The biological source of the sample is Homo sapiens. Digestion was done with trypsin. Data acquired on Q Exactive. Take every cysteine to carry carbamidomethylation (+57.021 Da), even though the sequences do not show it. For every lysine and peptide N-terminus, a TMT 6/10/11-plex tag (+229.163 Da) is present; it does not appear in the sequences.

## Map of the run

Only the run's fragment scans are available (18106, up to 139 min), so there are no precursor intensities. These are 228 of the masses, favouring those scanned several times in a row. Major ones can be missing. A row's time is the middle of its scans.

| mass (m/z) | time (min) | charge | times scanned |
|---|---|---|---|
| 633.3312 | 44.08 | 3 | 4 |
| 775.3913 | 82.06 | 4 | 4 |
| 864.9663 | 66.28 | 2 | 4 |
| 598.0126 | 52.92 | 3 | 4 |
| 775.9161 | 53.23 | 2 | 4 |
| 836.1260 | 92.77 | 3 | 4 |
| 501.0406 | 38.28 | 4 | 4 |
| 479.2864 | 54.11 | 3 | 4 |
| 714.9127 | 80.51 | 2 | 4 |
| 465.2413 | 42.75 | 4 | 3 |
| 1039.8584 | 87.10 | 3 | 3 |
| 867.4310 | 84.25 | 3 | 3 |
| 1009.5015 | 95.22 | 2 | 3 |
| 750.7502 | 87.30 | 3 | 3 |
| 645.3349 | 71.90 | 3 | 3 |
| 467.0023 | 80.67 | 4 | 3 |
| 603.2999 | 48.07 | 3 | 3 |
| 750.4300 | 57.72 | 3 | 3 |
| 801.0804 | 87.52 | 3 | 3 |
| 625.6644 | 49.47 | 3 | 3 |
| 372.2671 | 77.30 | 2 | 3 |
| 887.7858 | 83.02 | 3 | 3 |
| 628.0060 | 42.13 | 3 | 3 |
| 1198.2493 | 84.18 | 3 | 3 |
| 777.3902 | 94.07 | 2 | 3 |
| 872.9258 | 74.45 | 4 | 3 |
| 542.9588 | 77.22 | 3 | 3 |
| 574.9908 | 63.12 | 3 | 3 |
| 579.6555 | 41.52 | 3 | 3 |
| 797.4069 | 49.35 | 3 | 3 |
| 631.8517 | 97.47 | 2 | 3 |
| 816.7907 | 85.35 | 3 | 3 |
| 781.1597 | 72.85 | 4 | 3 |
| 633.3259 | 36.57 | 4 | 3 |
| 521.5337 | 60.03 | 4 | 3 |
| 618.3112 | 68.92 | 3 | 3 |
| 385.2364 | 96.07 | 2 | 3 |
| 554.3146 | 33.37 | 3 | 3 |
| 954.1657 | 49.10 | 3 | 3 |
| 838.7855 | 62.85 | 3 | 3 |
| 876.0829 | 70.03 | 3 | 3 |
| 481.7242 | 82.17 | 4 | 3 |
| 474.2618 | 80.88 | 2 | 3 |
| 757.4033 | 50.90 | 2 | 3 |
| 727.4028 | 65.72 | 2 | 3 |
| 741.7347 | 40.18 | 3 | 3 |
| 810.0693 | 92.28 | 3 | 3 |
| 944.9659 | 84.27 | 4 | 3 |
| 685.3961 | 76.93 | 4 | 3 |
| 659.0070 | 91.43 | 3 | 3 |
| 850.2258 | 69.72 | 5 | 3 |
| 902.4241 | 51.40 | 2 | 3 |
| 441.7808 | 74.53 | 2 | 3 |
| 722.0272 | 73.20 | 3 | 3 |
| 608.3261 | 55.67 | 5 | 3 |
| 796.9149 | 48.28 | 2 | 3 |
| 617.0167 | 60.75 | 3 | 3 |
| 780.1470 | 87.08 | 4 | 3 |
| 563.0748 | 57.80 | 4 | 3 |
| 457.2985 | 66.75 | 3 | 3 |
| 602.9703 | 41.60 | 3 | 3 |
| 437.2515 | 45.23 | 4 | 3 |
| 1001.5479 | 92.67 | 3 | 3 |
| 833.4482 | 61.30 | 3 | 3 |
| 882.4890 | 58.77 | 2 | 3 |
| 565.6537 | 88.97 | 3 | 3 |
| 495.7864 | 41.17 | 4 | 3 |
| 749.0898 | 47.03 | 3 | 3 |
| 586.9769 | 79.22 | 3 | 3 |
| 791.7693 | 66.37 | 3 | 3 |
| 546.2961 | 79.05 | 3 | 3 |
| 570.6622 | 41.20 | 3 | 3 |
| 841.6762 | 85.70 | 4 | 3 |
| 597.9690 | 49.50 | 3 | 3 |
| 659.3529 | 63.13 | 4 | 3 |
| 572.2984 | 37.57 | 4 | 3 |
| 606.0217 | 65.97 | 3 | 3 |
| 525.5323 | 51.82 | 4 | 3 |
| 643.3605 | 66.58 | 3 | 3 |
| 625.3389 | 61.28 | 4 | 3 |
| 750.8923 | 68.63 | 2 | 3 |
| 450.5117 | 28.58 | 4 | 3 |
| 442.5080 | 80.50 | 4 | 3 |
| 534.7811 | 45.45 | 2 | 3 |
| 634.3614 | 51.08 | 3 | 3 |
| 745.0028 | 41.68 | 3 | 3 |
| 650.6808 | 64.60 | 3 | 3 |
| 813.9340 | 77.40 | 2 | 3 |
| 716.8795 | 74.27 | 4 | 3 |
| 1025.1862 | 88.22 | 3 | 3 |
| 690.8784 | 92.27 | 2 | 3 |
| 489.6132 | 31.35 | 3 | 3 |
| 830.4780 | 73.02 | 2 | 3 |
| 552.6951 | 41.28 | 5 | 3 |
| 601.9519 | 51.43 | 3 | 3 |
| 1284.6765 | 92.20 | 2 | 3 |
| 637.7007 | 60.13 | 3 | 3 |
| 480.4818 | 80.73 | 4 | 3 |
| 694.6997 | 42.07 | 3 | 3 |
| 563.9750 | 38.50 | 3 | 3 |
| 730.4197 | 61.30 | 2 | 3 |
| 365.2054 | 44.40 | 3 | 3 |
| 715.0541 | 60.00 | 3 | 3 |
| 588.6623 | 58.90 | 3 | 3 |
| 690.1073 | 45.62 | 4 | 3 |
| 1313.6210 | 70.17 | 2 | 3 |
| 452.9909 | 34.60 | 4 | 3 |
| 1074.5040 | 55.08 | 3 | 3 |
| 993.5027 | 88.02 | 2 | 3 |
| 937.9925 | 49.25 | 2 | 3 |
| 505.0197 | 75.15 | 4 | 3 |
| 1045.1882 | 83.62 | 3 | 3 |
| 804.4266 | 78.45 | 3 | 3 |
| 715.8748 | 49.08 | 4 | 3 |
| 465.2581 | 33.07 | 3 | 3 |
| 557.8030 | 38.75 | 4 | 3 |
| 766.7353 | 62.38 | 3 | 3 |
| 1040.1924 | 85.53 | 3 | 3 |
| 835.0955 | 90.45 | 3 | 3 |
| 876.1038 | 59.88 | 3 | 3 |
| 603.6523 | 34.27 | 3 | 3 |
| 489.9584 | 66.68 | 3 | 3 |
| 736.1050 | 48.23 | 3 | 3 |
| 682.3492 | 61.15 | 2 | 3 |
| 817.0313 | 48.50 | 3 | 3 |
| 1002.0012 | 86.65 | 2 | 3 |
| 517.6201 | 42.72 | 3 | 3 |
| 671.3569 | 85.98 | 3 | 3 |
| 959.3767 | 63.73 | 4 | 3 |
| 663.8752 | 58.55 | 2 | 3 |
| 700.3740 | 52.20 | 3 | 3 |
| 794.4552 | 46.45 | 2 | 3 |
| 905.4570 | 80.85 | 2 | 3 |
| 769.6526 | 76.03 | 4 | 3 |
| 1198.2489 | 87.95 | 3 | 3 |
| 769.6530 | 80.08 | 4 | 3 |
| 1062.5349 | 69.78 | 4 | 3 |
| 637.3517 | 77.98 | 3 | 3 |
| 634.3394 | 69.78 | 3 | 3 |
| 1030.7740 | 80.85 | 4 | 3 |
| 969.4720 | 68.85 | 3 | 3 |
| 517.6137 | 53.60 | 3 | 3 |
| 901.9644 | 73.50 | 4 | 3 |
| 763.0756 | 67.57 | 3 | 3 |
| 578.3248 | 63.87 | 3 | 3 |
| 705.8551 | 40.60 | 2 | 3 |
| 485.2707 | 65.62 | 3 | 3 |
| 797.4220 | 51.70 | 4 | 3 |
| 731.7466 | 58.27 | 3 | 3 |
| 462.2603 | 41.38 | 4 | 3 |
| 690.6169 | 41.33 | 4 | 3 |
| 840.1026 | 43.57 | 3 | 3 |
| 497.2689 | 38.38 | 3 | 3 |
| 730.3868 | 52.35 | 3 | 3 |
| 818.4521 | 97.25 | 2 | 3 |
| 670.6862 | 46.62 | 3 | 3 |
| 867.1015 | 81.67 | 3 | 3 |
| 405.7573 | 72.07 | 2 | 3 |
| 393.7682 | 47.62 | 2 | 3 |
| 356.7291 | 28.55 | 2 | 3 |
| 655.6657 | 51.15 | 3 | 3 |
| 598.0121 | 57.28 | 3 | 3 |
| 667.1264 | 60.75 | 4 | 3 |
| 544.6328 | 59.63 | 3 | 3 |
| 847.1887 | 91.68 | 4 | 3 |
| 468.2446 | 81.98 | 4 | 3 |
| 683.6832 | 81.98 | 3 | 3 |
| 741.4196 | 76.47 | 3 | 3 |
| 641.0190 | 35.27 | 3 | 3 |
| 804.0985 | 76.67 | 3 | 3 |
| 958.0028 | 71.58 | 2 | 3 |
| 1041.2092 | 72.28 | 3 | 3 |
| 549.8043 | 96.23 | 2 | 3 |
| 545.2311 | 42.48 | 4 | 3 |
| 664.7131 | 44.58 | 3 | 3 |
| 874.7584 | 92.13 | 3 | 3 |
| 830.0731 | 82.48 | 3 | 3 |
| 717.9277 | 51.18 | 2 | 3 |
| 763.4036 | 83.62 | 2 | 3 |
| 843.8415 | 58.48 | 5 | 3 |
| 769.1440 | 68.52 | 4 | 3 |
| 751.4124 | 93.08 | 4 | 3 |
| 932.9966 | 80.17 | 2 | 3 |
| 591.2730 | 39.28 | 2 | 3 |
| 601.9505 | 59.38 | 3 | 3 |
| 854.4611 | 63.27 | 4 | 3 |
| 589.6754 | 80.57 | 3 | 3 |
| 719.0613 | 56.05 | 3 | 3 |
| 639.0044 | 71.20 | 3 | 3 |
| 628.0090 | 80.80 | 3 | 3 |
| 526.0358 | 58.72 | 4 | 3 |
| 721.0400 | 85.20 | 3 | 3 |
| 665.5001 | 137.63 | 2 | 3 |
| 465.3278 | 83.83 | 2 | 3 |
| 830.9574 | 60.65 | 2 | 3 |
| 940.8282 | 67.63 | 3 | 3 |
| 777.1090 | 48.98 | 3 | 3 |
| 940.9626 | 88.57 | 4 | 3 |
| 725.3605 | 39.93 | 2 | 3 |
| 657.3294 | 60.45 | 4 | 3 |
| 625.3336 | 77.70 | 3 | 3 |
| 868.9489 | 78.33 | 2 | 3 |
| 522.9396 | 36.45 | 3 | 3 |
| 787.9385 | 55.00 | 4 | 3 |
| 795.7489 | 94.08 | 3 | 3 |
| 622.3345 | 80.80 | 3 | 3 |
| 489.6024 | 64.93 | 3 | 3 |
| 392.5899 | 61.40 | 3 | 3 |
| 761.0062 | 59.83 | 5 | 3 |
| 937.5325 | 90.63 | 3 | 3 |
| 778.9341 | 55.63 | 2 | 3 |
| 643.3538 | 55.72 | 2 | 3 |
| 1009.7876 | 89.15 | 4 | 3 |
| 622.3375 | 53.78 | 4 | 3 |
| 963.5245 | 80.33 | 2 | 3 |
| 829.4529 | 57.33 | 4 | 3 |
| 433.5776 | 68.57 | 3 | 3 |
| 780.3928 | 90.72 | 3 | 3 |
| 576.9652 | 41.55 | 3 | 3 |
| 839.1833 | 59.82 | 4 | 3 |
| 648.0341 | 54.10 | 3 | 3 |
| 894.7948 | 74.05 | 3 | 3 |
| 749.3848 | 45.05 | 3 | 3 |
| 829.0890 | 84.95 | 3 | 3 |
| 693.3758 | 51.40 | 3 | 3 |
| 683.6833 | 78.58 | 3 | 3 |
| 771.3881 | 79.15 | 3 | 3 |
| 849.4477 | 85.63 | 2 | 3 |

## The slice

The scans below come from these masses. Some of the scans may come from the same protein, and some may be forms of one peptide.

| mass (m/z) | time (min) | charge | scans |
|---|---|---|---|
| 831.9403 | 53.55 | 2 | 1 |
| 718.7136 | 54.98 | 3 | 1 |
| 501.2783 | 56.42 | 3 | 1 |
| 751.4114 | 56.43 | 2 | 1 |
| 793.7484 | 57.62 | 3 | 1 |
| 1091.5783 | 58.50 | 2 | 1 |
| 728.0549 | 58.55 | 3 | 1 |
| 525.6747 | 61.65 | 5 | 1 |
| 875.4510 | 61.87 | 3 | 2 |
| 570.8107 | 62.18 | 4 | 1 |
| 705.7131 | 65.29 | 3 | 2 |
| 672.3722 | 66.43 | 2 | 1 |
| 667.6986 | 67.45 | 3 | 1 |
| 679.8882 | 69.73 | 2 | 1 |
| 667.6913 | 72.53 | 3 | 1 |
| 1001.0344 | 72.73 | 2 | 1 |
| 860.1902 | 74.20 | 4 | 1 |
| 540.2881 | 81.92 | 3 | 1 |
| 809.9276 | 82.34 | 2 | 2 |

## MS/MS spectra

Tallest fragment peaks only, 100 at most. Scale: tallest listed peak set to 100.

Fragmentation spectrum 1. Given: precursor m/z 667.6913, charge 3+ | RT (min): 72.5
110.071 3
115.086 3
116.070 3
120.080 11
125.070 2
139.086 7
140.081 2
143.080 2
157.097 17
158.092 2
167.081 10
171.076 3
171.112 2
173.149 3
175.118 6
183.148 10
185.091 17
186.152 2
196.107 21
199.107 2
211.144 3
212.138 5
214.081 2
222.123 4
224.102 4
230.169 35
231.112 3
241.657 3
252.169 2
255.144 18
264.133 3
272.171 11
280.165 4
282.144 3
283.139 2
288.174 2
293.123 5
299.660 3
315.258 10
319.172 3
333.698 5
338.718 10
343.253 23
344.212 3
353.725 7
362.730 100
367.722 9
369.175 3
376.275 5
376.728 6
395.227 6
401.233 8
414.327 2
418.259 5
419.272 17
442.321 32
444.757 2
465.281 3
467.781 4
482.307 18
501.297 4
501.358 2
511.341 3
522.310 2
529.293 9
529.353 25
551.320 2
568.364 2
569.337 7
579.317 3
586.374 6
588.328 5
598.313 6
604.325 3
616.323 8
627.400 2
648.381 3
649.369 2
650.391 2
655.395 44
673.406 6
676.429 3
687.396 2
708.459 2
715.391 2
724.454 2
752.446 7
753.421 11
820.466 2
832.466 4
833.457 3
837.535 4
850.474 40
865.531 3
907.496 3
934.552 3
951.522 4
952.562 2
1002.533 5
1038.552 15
Candidate: IVSGS(ph)PISTPSPSPLPR
Conf.: firm, 99%
Annotated peaks:
b5-H3PO4: 655.395
y8: 850.474
cleaved tag: 230.169
b2: 442.321
b3: 529.353
b1: 343.253
y2-NH3: 255.144
y4: 482.307
internal-PS: 185.091
internal-PS-CO: 157.097
y10: 1038.552
y7: 753.421
y2: 272.171
internal-PI-CO: 183.148
a1: 315.258
internal-PS-H2O: 167.081
b6-H3PO4: 752.446
y5: 569.337
b4: 586.374
internal-PSPL: 395.227
y1: 175.118
y6 2+: 333.698
y9: 951.522
y8-H2O: 832.466
b7-H3PO4: 865.531
y6-H2O: 648.381
b3-H2O: 511.341
y4 2+: 241.657
internal-PI: 211.144
internal-PSPS: 369.175
internal-PSP-H2O: 264.133
y4-NH3: 465.281
internal-PSP: 282.144
a2: 414.327
a3: 501.358
internal-TP: 199.107
b8-H3PO4: 952.562
internal-TP-CO: 171.112
b4-H2O: 568.364
y6-NH3: 649.369
y1-NH3: 158.092

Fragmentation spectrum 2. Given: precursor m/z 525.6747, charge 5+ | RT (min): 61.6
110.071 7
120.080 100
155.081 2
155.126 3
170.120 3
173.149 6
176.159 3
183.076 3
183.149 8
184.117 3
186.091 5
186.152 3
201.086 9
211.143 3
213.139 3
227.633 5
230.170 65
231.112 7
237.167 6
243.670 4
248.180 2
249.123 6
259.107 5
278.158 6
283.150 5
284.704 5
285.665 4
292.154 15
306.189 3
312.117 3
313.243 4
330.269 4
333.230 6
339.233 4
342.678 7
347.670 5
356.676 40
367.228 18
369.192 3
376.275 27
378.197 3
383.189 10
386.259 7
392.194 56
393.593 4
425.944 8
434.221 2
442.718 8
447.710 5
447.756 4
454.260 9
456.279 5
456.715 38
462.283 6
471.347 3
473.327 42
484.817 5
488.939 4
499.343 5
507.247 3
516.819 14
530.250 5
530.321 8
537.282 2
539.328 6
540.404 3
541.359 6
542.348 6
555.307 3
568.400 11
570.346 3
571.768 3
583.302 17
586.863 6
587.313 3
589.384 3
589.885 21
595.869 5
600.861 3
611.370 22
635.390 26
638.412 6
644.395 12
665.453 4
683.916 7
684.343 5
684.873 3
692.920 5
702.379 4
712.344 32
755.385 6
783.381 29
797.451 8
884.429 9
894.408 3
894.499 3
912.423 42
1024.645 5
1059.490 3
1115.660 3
Candidate: HSEEAEFTPPLKCS(ph)PK
Conf.: tentative, 50%
Lower-ranked matches: HSEEAEFT(ph)PPLKCSPK - tentative, 45%
Localization is not certain.
Annotated peaks (top candidate):
Imm-F: 120.080
cleaved tag: 230.170
b5 2+: 392.194
b6: 912.423
y2: 473.327
b4 2+: 356.676
b6 2+: 456.715
b4: 712.344
b5: 783.381
y1: 376.275
y7-H3PO4 2+: 635.390
b1: 367.228
b3: 583.302
b3 2+: 292.154
internal-PLK: 568.400
b5-H2O 2+: 383.189
internal-EA: 201.086
a6: 884.429
b2: 454.260
internal-PL-CO: 183.149
y5-H3PO4 2+: 530.321
y8-H3PO4 2+: 683.916
Imm-H: 110.071
internal-FT-H2O: 231.112
y6-H3PO4 2+: 586.863
y2 2+: 237.167
internal-FT: 249.123
y3-H3PO4: 542.348
a5: 755.385
b4-H2O 2+: 347.670
b3-H2O 2+: 283.150
b7 2+: 530.250
b6-H2O 2+: 447.710
b2 2+: 227.633
y4-H3PO4: 702.379
internal-PPLK: 665.453
y8 3+: 488.939
a1: 339.233
a3: 555.307
b8-H2O 2+: 571.768
b7: 1059.490
b1 2+: 184.117
b6-H2O: 894.408
internal-EA-H2O: 183.076
internal-LK: 471.347
internal-PL: 211.143

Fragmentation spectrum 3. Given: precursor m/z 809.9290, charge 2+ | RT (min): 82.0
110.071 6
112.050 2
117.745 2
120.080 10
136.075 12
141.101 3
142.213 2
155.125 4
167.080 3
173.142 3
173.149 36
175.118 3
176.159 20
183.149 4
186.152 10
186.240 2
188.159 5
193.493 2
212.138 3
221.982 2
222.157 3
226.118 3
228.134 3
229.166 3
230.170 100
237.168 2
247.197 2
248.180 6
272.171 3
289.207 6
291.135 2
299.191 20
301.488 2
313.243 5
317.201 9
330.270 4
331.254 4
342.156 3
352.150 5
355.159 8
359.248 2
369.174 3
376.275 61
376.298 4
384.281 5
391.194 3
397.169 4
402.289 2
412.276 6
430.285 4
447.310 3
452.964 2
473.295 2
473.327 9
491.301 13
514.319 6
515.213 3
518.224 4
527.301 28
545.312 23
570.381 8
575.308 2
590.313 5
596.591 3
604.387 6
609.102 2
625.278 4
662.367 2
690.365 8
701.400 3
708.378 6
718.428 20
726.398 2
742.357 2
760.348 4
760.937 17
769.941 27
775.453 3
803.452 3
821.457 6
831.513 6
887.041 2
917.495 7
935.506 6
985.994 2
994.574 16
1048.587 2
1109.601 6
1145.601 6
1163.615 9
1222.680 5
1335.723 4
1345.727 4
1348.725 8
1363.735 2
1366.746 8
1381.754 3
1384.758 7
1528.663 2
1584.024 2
Candidate: S(ph)LDYLNLDK
Conf.: firm, 99%
Annotated peaks:
cleaved tag: 230.170
y1: 376.275
b3-H3PO4: 527.301
y4: 718.428
p-H3PO4 2+: 760.937
y6: 994.574
y2: 491.301
Imm-Y: 136.075
b4-H3PO4: 690.365
b6-H3PO4: 917.495
y7: 1109.601
b2-H3PO4: 412.276
y3: 604.387
y5: 831.513
b8-H3PO4: 1145.601
y8: 1222.680
b1: 397.169
b3: 625.278
b5-H3PO4: 803.452
y4-NH3: 701.400
a1: 369.174
internal-YLN: 391.194
y1-NH3: 359.248
y2-H2O: 473.295

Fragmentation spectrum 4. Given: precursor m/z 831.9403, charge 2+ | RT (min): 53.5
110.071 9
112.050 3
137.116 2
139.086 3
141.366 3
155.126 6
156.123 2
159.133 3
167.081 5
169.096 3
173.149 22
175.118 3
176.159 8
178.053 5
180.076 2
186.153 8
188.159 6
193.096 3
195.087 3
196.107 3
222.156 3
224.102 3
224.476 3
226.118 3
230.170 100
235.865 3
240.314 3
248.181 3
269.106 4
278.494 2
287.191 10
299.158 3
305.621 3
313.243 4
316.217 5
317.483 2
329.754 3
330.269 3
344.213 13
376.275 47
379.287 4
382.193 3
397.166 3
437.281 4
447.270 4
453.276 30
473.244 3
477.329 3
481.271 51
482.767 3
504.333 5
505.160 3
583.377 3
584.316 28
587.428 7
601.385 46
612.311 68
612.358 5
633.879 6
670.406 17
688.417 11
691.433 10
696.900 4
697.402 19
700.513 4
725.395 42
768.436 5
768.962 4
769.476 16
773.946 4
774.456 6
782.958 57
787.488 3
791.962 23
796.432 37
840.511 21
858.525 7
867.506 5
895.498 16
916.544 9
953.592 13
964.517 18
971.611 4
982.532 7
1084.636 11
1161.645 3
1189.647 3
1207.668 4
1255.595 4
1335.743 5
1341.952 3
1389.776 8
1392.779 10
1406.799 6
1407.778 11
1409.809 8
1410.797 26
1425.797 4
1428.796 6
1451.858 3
Candidate: GGHMIAVS(ph)PQK
Conf.: firm, 99%
Annotated peaks:
cleaved tag: 230.170
b4: 612.311
p-H3PO4 2+: 782.958
b3: 481.271
y1: 376.275
y3: 601.385
b5: 725.395
b6: 796.432
a3: 453.276
a4: 584.316
y6-H3PO4: 840.511
a5: 697.402
b8-H3PO4: 964.517
y4-H3PO4: 670.406
b7: 895.498
y5-H3PO4: 769.476
y7-H3PO4: 953.592
b2: 344.213
y8-H3PO4: 1084.636
b1: 287.191
Imm-H: 110.071
a2: 316.217
y2: 504.333
a7: 867.506
a6: 768.436
internal-HM: 269.106
internal-PQ: 226.118
internal-GH: 195.087
y3-H2O: 583.377
b8-H3PO4 2+: 482.767
internal-HMI: 382.193

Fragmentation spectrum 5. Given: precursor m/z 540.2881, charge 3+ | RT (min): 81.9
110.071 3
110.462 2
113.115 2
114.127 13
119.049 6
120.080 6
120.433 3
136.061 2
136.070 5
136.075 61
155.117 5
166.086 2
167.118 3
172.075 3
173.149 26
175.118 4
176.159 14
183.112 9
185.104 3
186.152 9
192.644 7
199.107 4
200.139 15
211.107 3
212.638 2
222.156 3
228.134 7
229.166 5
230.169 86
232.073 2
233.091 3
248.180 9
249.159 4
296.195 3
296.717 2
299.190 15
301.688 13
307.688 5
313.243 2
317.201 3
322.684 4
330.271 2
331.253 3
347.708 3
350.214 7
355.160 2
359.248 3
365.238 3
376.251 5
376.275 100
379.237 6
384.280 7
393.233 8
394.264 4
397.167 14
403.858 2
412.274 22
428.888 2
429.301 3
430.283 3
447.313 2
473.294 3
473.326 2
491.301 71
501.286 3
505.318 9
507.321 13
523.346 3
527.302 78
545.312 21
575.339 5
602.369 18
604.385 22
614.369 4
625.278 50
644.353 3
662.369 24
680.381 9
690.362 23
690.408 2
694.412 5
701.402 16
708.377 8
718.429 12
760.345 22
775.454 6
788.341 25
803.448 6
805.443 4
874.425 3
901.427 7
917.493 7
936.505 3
Same neutral mass as scan 3, at another charge and at about the same time. The peaks in common include that scan's b1, b3, y1, y2, y3 and y4.
Candidate: S(ph)LDYLNLDK
Conf.: firm, 99%
Annotated peaks:
y1: 376.275
cleaved tag: 230.169
b3-H3PO4: 527.302
y2: 491.301
Imm-Y: 136.075
b3: 625.278
b4: 788.341
b4-H3PO4: 690.362
a4: 760.345
y3: 604.385
b2-H3PO4: 412.274
y4-NH3: 701.402
internal-LN-CO: 200.139
b1: 397.167
y4: 718.429
internal-LN: 228.134
b5: 901.427
b6-H3PO4: 917.493
b5-H3PO4: 803.448
y2-H2O: 473.294
y1-NH3: 359.248

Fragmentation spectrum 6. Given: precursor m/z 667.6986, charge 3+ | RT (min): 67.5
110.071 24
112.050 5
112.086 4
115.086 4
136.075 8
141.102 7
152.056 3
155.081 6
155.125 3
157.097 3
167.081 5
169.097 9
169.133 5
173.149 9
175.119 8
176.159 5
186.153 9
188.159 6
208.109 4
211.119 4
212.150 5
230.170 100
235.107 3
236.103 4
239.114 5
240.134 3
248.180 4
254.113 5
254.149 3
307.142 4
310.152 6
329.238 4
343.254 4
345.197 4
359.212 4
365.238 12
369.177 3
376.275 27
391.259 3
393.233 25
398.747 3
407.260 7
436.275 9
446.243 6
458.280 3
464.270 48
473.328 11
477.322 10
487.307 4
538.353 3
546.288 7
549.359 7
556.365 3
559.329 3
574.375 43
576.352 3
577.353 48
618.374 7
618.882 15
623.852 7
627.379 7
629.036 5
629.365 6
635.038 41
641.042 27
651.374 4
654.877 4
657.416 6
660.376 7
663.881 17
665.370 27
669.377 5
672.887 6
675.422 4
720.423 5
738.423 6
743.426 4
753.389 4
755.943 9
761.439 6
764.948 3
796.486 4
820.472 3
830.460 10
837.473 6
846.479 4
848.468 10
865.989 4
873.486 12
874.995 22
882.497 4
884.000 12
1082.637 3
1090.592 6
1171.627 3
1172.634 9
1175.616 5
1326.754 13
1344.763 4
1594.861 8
Candidate: YALPSSLERT(ph)PTK
Conf.: firm, 99%
Annotated peaks:
cleaved tag: 230.170
b2: 464.270
b3: 577.353
y3: 574.375
p-H3PO4 3+: 635.038
b10-H3PO4 2+: 665.370
y1: 376.275
b1: 393.233
y10-H3PO4 2+: 663.881
y10-H3PO4: 1326.754
a1: 365.238
b6-H2O: 830.460
y2: 477.322
b6: 848.468
y12-H3PO4 2+: 755.943
a2: 436.275
Imm-Y: 136.075
a3: 549.359
b9 2+: 623.852
y5-H3PO4 2+: 407.260
y4-H3PO4: 657.416
b5: 761.439
b8: 1090.592
y11-H3PO4 2+: 720.423
Imm-R-NH3: 112.086
b5-H2O: 743.426
a6: 820.472
y3-H2O: 556.365

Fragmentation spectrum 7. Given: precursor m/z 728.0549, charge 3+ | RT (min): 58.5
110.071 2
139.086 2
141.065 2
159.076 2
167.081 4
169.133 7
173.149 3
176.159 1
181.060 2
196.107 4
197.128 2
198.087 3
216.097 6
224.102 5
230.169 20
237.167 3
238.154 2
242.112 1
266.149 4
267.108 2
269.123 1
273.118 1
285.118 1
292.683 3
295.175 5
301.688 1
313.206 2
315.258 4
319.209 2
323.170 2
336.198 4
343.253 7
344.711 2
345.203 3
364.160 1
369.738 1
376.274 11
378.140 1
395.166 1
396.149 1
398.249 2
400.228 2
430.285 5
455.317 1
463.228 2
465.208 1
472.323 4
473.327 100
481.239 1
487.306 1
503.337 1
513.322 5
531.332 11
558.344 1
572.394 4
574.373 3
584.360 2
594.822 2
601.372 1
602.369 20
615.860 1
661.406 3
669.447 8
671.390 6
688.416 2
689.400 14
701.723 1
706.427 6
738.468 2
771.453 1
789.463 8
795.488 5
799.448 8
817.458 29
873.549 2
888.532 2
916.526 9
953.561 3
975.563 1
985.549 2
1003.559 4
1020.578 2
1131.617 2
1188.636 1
Candidate: ISTASQVSQGTGS(ph)PVPK
Conf.: firm, 99%
Annotated peaks:
y2: 473.327
b6: 817.458
b4: 602.369
cleaved tag: 230.169
b5: 689.400
y1: 376.274
b3: 531.332
b7: 916.526
b6-H2O: 799.448
y4: 669.447
a6: 789.463
b1: 343.253
internal-PV-CO: 169.133
b5-H2O: 671.390
internal-SQ: 216.097
y6-H3PO4: 795.488
b2: 430.285
b3-H2O: 513.322
b8: 1003.559
a1: 315.258
y3: 572.394
y2 2+: 237.167
a4: 574.373
a5: 661.406
y8-H3PO4: 953.561
internal-SQ-H2O: 198.087
b8-H2O: 985.549
b9: 1131.617
a7: 888.532
y5-H3PO4: 738.468
internal-AS: 159.076
internal-PV: 197.128
b4-H2O: 584.360
internal-AS-H2O: 141.065
y6-H3PO4 2+: 398.249
internal-SQG: 273.118
a3: 503.337
y5-H3PO4 2+: 369.738
y2-H2O: 455.317
b10: 1188.636
a8: 975.563

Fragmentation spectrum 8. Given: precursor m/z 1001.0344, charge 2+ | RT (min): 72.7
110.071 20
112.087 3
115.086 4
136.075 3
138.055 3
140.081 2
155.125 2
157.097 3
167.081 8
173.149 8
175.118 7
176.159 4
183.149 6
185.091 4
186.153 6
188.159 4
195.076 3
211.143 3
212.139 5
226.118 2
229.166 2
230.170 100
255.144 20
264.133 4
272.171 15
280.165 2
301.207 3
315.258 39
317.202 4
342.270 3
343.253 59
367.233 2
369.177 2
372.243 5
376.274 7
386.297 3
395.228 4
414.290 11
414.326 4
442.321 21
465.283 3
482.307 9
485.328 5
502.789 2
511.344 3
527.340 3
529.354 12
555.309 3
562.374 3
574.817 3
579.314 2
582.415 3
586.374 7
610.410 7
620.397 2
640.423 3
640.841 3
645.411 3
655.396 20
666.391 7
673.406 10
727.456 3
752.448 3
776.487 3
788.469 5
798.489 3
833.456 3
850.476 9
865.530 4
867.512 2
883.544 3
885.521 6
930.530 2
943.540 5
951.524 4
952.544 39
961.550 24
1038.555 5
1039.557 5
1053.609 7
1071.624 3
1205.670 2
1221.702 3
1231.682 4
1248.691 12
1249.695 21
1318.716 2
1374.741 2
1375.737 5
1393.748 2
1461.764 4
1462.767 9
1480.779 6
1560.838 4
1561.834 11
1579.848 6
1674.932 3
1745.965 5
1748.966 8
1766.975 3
Same neutral mass as scan 1, at another charge and at about the same time. Recurring here: scan 1's b3, b4, y1, y2, y4, y8, y9 and y10.
Candidate: IVSGS(ph)PISTPSPSPLPR
Conf.: firm, 98%
Annotated peaks:
cleaved tag: 230.170
b1: 343.253
a1: 315.258
b2: 442.321
y2-NH3: 255.144
b5-H3PO4: 655.396
y2: 272.171
b3: 529.354
y12: 1248.691
y4: 482.307
y8: 850.476
b4: 586.374
y1: 175.118
b9-H3PO4: 1053.609
y6: 666.391
y10 13C: 1039.557
y10: 1038.555
y16-H3PO4: 1560.838
a2: 414.326
internal-PSPL: 395.228
b7-H3PO4: 865.530
y9: 951.524
y15-H3PO4: 1461.764
b6-H3PO4: 752.448
b3-H2O: 511.344
Imm-R-NH3: 112.087
y4-NH3: 465.283
y8-NH3: 833.456
internal-PSPS: 369.177
internal-PSPSPL: 579.314
y14-H3PO4: 1374.741

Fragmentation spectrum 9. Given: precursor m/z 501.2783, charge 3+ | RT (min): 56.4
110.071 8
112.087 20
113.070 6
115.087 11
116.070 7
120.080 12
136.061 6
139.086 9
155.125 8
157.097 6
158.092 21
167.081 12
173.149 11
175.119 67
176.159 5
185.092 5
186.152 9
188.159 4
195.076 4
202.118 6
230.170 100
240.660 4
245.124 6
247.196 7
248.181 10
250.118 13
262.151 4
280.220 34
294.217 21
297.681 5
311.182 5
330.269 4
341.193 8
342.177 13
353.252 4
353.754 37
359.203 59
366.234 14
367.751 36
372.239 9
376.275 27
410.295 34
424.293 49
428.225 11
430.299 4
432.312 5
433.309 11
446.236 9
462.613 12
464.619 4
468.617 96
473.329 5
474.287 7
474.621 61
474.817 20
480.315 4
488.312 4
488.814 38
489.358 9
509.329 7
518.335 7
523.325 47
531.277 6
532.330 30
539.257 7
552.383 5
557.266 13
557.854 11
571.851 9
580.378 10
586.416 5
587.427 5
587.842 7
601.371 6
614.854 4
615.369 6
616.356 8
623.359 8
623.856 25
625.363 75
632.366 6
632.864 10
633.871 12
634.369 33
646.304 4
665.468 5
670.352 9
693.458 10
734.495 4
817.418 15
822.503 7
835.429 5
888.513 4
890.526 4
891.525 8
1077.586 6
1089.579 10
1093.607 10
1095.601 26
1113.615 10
Candidate: KFLES(ph)PSR
Conf.: firm, 99%
Annotated peaks:
cleaved tag: 230.170
p-H3PO4 3+: 468.617
y1: 175.119
y3: 359.203
b3 2+: 424.293
b5-H3PO4 2+: 523.325
b4 2+: 488.814
b2 2+: 367.751
b1 2+: 294.217
y1-NH3: 158.092
Imm-R-NH3: 112.087
y7-H3PO4: 817.418
y5-H3PO4: 557.266
y3-NH3: 342.177
Imm-F: 120.080
y4-H3PO4: 428.225
b6-H3PO4 2+: 571.851
y6-H3PO4: 670.352
y3-H2O: 341.193
y2-NH3: 245.124
b7-H3PO4 2+: 615.369
b1: 587.427
y2: 262.151
b2: 734.495

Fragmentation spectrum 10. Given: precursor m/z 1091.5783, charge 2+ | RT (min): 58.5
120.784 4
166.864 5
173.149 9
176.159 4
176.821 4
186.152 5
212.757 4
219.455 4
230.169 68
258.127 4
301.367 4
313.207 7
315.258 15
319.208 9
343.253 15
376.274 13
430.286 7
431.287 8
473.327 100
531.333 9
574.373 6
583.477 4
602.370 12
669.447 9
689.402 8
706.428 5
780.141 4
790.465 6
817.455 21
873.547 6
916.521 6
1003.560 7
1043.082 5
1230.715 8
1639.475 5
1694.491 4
Same neutral mass as scan 7, at another charge and at about the same time. Recurring here: that scan's b4, b5, b6, b7, b8, y1, y2 and y4.
Candidate: ISTASQVSQGTGS(ph)PVPK
Conf.: fair, 75%
Lower-ranked matches: ISTASQVSQGT(ph)GSPVPK - speculative, 20%
Localization is not certain.
Annotated peaks (top candidate):
y2: 473.327
cleaved tag: 230.169
b6: 817.455
b1: 343.253
a1: 315.258
y1: 376.274
b4: 602.370
y4: 669.447
b3: 531.333
b5: 689.402
b2: 430.286
b8: 1003.560
b7: 916.521
a4: 574.373

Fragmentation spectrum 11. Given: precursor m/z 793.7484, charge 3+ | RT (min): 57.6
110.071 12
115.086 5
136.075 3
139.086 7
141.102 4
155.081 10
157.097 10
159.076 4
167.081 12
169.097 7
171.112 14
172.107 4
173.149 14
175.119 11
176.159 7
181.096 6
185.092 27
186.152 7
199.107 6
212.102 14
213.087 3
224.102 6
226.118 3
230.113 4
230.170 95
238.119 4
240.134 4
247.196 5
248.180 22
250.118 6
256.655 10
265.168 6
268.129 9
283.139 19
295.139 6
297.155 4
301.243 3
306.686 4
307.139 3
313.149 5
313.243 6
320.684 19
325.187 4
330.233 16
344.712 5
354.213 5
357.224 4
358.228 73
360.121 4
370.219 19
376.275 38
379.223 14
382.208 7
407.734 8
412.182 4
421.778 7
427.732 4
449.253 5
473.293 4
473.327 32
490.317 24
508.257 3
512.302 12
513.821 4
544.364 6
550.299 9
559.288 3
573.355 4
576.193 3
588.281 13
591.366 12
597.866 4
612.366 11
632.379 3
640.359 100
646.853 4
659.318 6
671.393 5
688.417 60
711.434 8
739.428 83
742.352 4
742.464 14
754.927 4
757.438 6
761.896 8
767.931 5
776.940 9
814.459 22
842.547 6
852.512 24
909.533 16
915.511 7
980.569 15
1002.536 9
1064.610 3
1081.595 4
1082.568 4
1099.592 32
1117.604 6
Candidate: QPGQVIGATTPSTGS(ph)PTNK
Conf.: firm, 99%
Annotated peaks:
b4: 640.359
cleaved tag: 230.170
b5: 739.428
b1: 358.228
y4: 688.417
y1: 376.275
y9-H3PO4: 1099.592
internal-PS: 185.092
y2: 490.317
b6: 852.512
y6-H3PO4: 814.459
internal-PGQ: 283.139
a1: 330.233
b7: 909.533
b8: 980.569
internal-GAT-H2O: 212.102
y5-H3PO4 2+: 379.223
internal-IG: 171.112
b3: 512.302
y3: 591.366
internal-PS-H2O: 167.081
a4: 612.366
internal-PS-CO: 157.097
internal-PG: 155.081
y8-H3PO4: 1002.536
y9-H3PO4 2+: 550.299
y6-H3PO4 2+: 407.734
a5: 711.434
y7-H3PO4: 915.511
internal-PGQV: 382.208
internal-TP: 199.107
y5-H3PO4: 757.438
internal-TP-H2O: 181.096
internal-PTN-H2O: 295.139
y4-NH3: 671.393
y4 2+: 344.712
internal-PTN: 313.149
y2-NH3: 473.293
y3-H2O: 573.355
internal-GAT: 230.113
internal-TG: 159.076

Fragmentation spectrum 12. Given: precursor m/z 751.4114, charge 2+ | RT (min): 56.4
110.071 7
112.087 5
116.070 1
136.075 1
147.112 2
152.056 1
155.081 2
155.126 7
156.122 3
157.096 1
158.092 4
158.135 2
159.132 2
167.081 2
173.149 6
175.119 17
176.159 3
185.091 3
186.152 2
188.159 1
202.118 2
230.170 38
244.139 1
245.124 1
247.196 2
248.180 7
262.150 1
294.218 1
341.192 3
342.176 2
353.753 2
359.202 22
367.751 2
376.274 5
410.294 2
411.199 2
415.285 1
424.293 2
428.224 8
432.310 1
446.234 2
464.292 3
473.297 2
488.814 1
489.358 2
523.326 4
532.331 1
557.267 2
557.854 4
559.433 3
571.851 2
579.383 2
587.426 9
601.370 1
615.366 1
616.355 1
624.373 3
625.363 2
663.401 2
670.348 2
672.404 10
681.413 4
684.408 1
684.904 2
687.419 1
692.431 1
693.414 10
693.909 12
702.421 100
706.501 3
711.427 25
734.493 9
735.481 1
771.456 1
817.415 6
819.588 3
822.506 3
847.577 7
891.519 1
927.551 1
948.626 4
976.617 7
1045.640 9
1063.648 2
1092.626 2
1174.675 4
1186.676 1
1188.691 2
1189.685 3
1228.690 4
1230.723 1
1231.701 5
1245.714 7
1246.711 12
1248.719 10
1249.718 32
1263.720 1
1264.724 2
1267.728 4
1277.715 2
The same neutral mass as scan 9, at another charge and at about the same time. Shared peaks include that scan's b1, b2, b4 2+, y1, y2 and y3.
Candidate: KFLES(ph)PSR
Conf.: firm, 99%
Annotated peaks:
p-H3PO4 2+: 702.421
cleaved tag: 230.170
y3: 359.202
y1: 175.119
b1: 587.426
b5-H3PO4: 1045.640
b2: 734.493
y4-H3PO4: 428.224
b3: 847.577
b4: 976.617
y7-H3PO4: 817.415
Imm-R-NH3: 112.087
b5-H3PO4 2+: 523.326
a4: 948.626
y1-NH3: 158.092
internal-PS: 185.091
a2: 706.501
y3-H2O: 341.192
a3: 819.588
a1: 559.433
b6-H3PO4 2+: 571.851
internal-PS-H2O: 167.081
y5-H3PO4: 557.267
y3-NH3: 342.176
y6-H3PO4: 670.348
y2-NH3: 245.124
y2: 262.150
b4 2+: 488.814
y2-H2O: 244.139
b7-H3PO4 2+: 615.366
internal-PS-CO: 157.096

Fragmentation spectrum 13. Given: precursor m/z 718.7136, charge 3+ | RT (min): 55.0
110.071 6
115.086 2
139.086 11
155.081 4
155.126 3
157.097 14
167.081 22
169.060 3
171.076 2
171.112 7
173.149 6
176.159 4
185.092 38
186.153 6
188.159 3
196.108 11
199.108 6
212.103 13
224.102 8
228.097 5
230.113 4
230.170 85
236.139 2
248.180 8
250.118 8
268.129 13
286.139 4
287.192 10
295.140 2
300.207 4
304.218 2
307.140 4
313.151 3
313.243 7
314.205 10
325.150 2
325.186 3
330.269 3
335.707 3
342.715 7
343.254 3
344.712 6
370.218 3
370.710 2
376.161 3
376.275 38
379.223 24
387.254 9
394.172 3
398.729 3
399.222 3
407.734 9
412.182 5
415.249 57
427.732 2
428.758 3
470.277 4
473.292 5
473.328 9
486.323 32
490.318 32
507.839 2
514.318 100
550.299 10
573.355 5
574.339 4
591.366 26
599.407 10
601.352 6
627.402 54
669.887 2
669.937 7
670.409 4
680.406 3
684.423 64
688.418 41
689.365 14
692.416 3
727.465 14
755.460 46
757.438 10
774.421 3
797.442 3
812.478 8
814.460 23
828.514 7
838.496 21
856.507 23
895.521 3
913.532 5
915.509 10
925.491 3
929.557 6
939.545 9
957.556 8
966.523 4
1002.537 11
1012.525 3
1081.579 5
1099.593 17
Relative to scan 11, this peptide measures about 225.10 Da lighter. Recurring here: scan 11's y1, y2, y3, y4 and y4 2+. Shifted by that mass: that scan's b3 to 287.192 (b1 here), b4 to 415.249 (b2 here), b5 to 514.318 (b3 here), b6 to 627.402 (b4 here), b7 to 684.423 (b5 here).
Candidate: GQVIGATTPSTGS(ph)PTNK
Conf.: firm, 99%
Annotated peaks:
b3: 514.318
cleaved tag: 230.170
b5: 684.423
b2: 415.249
b4: 627.402
b6: 755.460
y4: 688.418
internal-PS: 185.092
y1: 376.275
a3: 486.323
y2: 490.318
y3: 591.366
y5-H3PO4 2+: 379.223
y6-H3PO4: 814.460
b7: 856.507
internal-PS-H2O: 167.081
b7-H2O: 838.496
y9-H3PO4: 1099.593
a6: 727.465
internal-PS-CO: 157.097
internal-GAT-H2O: 212.103
internal-TPS-H2O: 268.129
y8-H3PO4: 1002.537
y9-H3PO4 2+: 550.299
a4: 599.407
b1: 287.192
y7-H3PO4: 915.509
y5-H3PO4: 757.438
y6-H3PO4 2+: 407.734
a2: 387.254
b8-H2O: 939.545
b8: 957.556
internal-IG: 171.112
a7: 828.514
y4 2+: 344.712
internal-TP: 199.108
a8: 929.557
y2-NH3: 473.292
y3-H2O: 573.355
internal-GAT: 230.113
y3-NH3: 574.339
internal-TPS: 286.139
y4-H2O: 670.409
internal-PTN: 313.151
y4-H2O 2+: 335.707
internal-PTN-H2O: 295.140

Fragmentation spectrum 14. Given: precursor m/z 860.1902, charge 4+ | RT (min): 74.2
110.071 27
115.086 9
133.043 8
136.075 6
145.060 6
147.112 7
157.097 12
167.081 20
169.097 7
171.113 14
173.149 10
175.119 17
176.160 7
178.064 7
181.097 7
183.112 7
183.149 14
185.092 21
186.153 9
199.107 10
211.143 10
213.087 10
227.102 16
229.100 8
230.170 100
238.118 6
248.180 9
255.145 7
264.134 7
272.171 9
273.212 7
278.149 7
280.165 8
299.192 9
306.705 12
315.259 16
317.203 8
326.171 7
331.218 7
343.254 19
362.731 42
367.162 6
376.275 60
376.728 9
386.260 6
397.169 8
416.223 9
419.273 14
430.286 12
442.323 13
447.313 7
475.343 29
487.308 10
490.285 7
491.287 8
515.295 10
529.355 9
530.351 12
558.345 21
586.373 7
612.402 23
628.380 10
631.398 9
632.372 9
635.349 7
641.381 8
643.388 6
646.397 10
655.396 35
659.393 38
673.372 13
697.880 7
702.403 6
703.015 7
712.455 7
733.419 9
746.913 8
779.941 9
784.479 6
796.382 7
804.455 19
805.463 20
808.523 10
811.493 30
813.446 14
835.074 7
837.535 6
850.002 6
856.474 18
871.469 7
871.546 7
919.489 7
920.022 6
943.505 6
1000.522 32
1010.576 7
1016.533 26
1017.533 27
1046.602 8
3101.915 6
Candidate: IVSGS(ph)PISTPSPS(ph)PLPRT(ph)PTSTPVHVK
Conf.: speculative, 10%
Lower-ranked matches: IVSGS(ph)PIST(ph)PSPSPLPRT(ph)PTSTPVHVK - speculative, 10%; IVSGS(ph)PISTPS(ph)PSPLPRT(ph)PTSTPVHVK - speculative, 10%; IVSGS(ph)PIST(ph)PS(ph)PSPLPRTPTSTPVHVK - speculative, 5%
Localization is not certain.
Annotated peaks (top candidate):
cleaved tag: 230.170
y1: 376.275
b5-H3PO4: 655.396
y2: 475.343
Imm-H: 110.071
y3: 612.402
b1: 343.254
a1: 315.259
b2: 442.323
y3 2+: 306.705
y5: 808.523
b3: 529.355
b4: 586.373

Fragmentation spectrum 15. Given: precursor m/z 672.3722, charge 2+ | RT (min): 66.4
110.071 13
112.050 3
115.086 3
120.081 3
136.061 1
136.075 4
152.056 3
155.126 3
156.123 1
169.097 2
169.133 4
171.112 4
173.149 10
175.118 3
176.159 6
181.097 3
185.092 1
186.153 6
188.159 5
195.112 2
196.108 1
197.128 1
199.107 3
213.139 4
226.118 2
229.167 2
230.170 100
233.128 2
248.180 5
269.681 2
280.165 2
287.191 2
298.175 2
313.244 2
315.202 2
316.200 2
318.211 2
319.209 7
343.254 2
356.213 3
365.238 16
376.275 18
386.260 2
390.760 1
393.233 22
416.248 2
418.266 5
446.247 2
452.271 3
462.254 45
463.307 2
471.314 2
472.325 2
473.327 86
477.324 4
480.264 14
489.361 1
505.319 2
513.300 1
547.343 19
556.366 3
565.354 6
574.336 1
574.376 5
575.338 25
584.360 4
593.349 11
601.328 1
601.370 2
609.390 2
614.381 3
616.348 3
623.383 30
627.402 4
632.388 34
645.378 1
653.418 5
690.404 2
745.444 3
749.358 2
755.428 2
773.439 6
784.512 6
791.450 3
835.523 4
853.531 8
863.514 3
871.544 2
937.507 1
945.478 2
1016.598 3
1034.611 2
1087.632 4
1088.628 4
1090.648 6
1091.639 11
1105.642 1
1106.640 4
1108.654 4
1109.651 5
Candidate: YSLPT(ph)PK
Conf.: fair, 70%
Lower-ranked matches: YS(ph)LPTPK - speculative, 25%
Localization is not certain.
Annotated peaks (top candidate):
cleaved tag: 230.170
y2: 473.327
b2-H2O: 462.254
p-H3PO4 2+: 623.383
b3-H2O: 575.338
b1: 393.233
y1: 376.275
a1: 365.238
b2: 480.264
b3: 593.349
y6-H3PO4: 853.531
a3: 565.354
b5-H3PO4: 773.439
y4-H3PO4: 653.418
Imm-Y: 136.075
a2: 452.271
y3-H3PO4: 556.366
internal-SLP-H2O: 280.165
b4: 690.404
internal-SLP: 298.175

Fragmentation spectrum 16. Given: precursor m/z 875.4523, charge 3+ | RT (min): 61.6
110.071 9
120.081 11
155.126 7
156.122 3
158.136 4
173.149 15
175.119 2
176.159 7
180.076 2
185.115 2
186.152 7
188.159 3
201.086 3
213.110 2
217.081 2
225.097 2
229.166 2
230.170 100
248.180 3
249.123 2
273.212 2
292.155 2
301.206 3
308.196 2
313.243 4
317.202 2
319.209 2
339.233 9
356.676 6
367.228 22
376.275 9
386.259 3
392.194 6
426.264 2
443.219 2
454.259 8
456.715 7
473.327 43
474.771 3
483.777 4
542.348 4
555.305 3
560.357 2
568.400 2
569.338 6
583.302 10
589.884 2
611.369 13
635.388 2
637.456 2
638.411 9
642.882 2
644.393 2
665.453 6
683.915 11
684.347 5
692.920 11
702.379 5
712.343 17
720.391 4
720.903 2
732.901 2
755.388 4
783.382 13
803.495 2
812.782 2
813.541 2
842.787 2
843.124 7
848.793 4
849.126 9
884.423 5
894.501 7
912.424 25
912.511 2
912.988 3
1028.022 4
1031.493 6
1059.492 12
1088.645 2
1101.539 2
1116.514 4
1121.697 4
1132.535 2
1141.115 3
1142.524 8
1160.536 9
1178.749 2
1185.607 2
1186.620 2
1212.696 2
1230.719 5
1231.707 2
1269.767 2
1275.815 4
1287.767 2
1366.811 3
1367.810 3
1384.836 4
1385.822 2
Candidate: HSEEAEFT(ph)PPLKCSPK
Conf.: tentative, 55%
Lower-ranked matches: HSEEAEFTPPLKCS(ph)PK - tentative, 45%
Localization is not certain.
Annotated peaks (top candidate):
cleaved tag: 230.170
y2: 473.327
b6: 912.424
b1: 367.228
b4: 712.343
b5: 783.382
b7: 1059.492
Imm-F: 120.081
y8 2+: 692.920
y8-H2O 2+: 683.915
b3: 583.302
a1: 339.233
y1: 376.275
Imm-H: 110.071
b8-H3PO4: 1142.524
b2: 454.259
b6 2+: 456.715
p-H3PO4 3+ 13C: 843.124
internal-PPLK: 665.453
a7: 1031.493
b4 2+: 356.676
b5 2+: 392.194
a6: 884.423
a4: 684.347
y4-H2O: 702.379
a5: 755.388
y4: 720.391
y8: 1384.836
b15-NH3 2+: 1116.514
y3-H2O: 542.348
y8-NH3: 1367.810
internal-EA: 201.086
a3: 555.305
y7-H2O 2+: 635.388
internal-SE: 217.081
p-H3PO4 3+: 842.787
y7 2+: 644.393
y3: 560.357
a2: 426.264
internal-PPL: 308.196
internal-PPLKCS: 912.511
internal-PLK: 568.400
y7-H2O: 1269.767
b3 2+: 292.155

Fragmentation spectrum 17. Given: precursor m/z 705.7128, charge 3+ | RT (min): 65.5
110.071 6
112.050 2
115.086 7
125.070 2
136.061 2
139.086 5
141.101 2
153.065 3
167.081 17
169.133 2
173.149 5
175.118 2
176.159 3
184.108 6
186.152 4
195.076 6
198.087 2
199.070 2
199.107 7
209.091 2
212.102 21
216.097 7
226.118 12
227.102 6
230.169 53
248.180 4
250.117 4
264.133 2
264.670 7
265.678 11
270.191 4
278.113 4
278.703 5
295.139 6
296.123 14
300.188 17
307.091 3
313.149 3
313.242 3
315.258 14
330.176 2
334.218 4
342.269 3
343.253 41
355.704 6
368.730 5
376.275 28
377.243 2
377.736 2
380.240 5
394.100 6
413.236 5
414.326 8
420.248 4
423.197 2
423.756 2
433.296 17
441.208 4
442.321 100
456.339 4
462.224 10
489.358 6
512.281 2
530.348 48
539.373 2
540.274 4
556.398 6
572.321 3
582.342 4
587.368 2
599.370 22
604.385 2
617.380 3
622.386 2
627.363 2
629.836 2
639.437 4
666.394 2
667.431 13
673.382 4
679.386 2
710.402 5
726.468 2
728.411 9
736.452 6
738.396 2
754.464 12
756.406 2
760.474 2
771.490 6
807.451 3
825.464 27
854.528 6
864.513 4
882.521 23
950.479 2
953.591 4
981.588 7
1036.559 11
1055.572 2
Candidate: IVPQSQVPNPES(ph)PGK
Conf.: firm, 99%
Annotated peaks:
b2: 442.321
cleaved tag: 230.169
y3: 530.348
b1: 343.253
y1: 376.275
y6-H3PO4: 825.464
b6: 882.521
y4-H3PO4: 599.370
internal-PN: 212.102
y2: 433.296
y4-H3PO4 2+: 300.188
a1: 315.258
b4: 667.431
internal-PQ: 226.118
b5: 754.464
y8-H3PO4: 1036.559
y3 2+: 265.678
y6 2+: 462.224
y5-H3PO4: 728.411
a2: 414.326
internal-PE-CO: 199.107
internal-QS: 216.097
b7: 981.588
internal-PQS-H2O: 295.139
internal-PE: 227.102
a6: 854.528
b5-H2O: 736.452
internal-PES(ph): 394.100
internal-PN-CO: 184.108
y6-H3PO4 2+: 413.236
internal-PQSQV: 540.274
a4: 639.437
internal-PQSQ: 441.208
b6-H2O: 864.513
a7: 953.591
internal-PQS: 313.149
internal-QS-H2O: 198.087
a5: 726.468
internal-PE-H2O: 209.091
b3: 539.373

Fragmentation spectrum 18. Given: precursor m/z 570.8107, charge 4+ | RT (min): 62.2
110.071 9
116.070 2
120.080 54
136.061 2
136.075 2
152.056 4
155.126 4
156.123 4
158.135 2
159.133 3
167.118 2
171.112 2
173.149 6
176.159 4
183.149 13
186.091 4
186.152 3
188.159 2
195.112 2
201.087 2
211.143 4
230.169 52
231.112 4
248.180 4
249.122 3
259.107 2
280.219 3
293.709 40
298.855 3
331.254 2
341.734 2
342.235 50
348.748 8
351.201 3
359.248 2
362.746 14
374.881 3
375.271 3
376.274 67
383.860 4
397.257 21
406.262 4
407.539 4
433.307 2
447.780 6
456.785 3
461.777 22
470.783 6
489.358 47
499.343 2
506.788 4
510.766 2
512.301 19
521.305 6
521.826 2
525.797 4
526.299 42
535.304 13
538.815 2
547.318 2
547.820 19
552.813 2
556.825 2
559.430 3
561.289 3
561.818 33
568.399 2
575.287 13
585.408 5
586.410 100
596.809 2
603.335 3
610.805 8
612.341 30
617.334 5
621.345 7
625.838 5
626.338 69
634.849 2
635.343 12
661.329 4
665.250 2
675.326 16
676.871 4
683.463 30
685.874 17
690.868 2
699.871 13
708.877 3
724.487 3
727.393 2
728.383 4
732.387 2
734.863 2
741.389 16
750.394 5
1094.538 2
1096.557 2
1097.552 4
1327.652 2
Candidate: KHS(ph)EEAEFTPPLK
Conf.: firm, 99%
Annotated peaks:
y3: 586.410
b7-H3PO4 2+: 626.338
y1: 376.274
Imm-F: 120.080
cleaved tag: 230.169
y4 2+: 342.235
y2: 489.358
b5-H3PO4 2+: 526.299
y3 2+: 293.709
b6-H3PO4 2+: 561.818
y4: 683.463
b4-H3PO4 2+: 461.777
b3-H3PO4 2+: 397.257
b7 2+: 675.326
b2 2+: 362.746
b8-H3PO4 2+: 699.871
b5 2+: 575.287
internal-PL-CO: 183.149
Imm-H: 110.071
b6 2+: 610.805
b9-H3PO4 2+: 750.394
internal-FT-H2O: 231.112
b5 3+: 383.860
internal-PL: 211.143
b6 3+: 407.539
a1: 559.430
internal-FT: 249.122
b2: 724.487
y3-H2O: 568.399
internal-PP-CO: 167.118
b4 2+: 510.766
internal-PP: 195.112
internal-EA: 201.087
y1-NH3: 359.248

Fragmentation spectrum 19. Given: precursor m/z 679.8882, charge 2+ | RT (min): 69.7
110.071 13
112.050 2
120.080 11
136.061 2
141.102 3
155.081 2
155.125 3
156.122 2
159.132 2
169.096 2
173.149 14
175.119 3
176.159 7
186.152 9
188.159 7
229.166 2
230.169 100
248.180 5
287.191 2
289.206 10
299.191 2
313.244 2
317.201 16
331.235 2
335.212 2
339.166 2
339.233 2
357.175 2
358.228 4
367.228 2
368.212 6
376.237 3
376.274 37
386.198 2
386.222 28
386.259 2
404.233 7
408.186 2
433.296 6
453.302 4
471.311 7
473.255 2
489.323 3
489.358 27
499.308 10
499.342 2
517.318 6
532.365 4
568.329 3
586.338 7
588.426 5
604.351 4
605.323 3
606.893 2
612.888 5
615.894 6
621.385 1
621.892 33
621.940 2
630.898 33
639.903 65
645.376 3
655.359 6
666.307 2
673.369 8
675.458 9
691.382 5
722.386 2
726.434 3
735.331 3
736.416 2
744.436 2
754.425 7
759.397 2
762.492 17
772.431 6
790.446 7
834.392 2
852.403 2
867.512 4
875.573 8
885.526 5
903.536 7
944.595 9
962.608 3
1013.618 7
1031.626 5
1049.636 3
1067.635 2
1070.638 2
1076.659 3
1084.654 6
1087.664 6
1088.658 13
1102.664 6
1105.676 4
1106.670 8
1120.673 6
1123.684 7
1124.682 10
Candidate: SS(ph)ISSVLK
Conf.: good, 85%
Lower-ranked matches: SSIS(ph)SVLK - speculative, 10%
Localization is not certain.
Annotated peaks (top candidate):
cleaved tag: 230.169
y1: 376.274
p-H3PO4 2+: 630.898
b2-H3PO4: 386.222
y2: 489.358
y5: 762.492
b1: 317.201
b3-H3PO4: 499.308
a1: 289.206
y4: 675.458
y7-H3PO4: 944.595
y6: 875.573
b5-H3PO4: 673.369
b4-H3PO4: 586.338
b6-H3PO4: 772.431
b7-H3PO4: 885.526
y3: 588.426
b4-H2O: 666.307
b6-H2O: 852.403

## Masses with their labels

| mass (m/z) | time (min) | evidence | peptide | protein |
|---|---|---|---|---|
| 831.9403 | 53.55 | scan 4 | GGHMIAVS(ph)PQK | YEATS2 |
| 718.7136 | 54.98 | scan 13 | GQVIGATTPSTGS(ph)PTNK | YEATS2 |
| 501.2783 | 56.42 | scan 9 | KFLES(ph)PSR | YEATS2 |
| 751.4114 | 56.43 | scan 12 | KFLES(ph)PSR | YEATS2 |
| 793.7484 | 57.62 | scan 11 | QPGQVIGATTPSTGS(ph)PTNK | YEATS2 |
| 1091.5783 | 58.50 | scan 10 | ISTASQVSQGTGS(ph)PVPK (site uncertain) | YEATS2 |
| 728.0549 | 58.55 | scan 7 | ISTASQVSQGTGS(ph)PVPK | YEATS2 |
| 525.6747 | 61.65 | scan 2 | HSEEAEFTPPLKCS(ph)PK (site uncertain) | POLR1F |
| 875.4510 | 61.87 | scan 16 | HSEEAEFT(ph)PPLKCSPK (site uncertain) | POLR1F |
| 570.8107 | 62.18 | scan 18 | KHS(ph)EEAEFTPPLK | POLR1F |
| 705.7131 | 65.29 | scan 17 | IVPQSQVPNPES(ph)PGK | YEATS2 |
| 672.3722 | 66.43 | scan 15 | YSLPT(ph)PK (site uncertain) | NOB1 |
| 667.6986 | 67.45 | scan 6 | YALPSSLERT(ph)PTK | YEATS2 |
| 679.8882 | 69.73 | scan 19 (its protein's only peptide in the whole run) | SS(ph)ISSVLK (site uncertain) | FXR1 (or a close relative) (rests on one peptide) |
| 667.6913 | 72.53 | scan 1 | IVSGS(ph)PISTPSPSPLPR | YEATS2 |
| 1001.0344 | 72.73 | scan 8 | IVSGS(ph)PISTPSPSPLPR | YEATS2 |
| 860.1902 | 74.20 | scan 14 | IVSGS(ph)PISTPSPS(ph)PLPRT(ph)PTSTPVHVK (only a guess) | YEATS2, if the peptide is right |
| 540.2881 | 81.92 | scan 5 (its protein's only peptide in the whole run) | S(ph)LDYLNLDK | MACIR (rests on one peptide) |
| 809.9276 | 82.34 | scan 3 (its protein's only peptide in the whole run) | S(ph)LDYLNLDK | MACIR (rests on one peptide) |

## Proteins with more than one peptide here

- Scans 1, 4, 6, 7, 8, 9, 10, 11, 12, 13 and 17: 8 peptides of YEATS domain-containing protein 2 (YEATS2, Q9ULM3). These scans cover residues 114-121, 398-410, 436-450, 461-477, 505-540 and 620-630 of its 1422 residues. Scan 14 may belong here too.
- Scans 2, 16 and 18: 2 peptides of DNA-directed RNA polymerase I subunit RPA43 (POLR1F, Q3B726). These scans cover residues 314-330 of its 338 residues.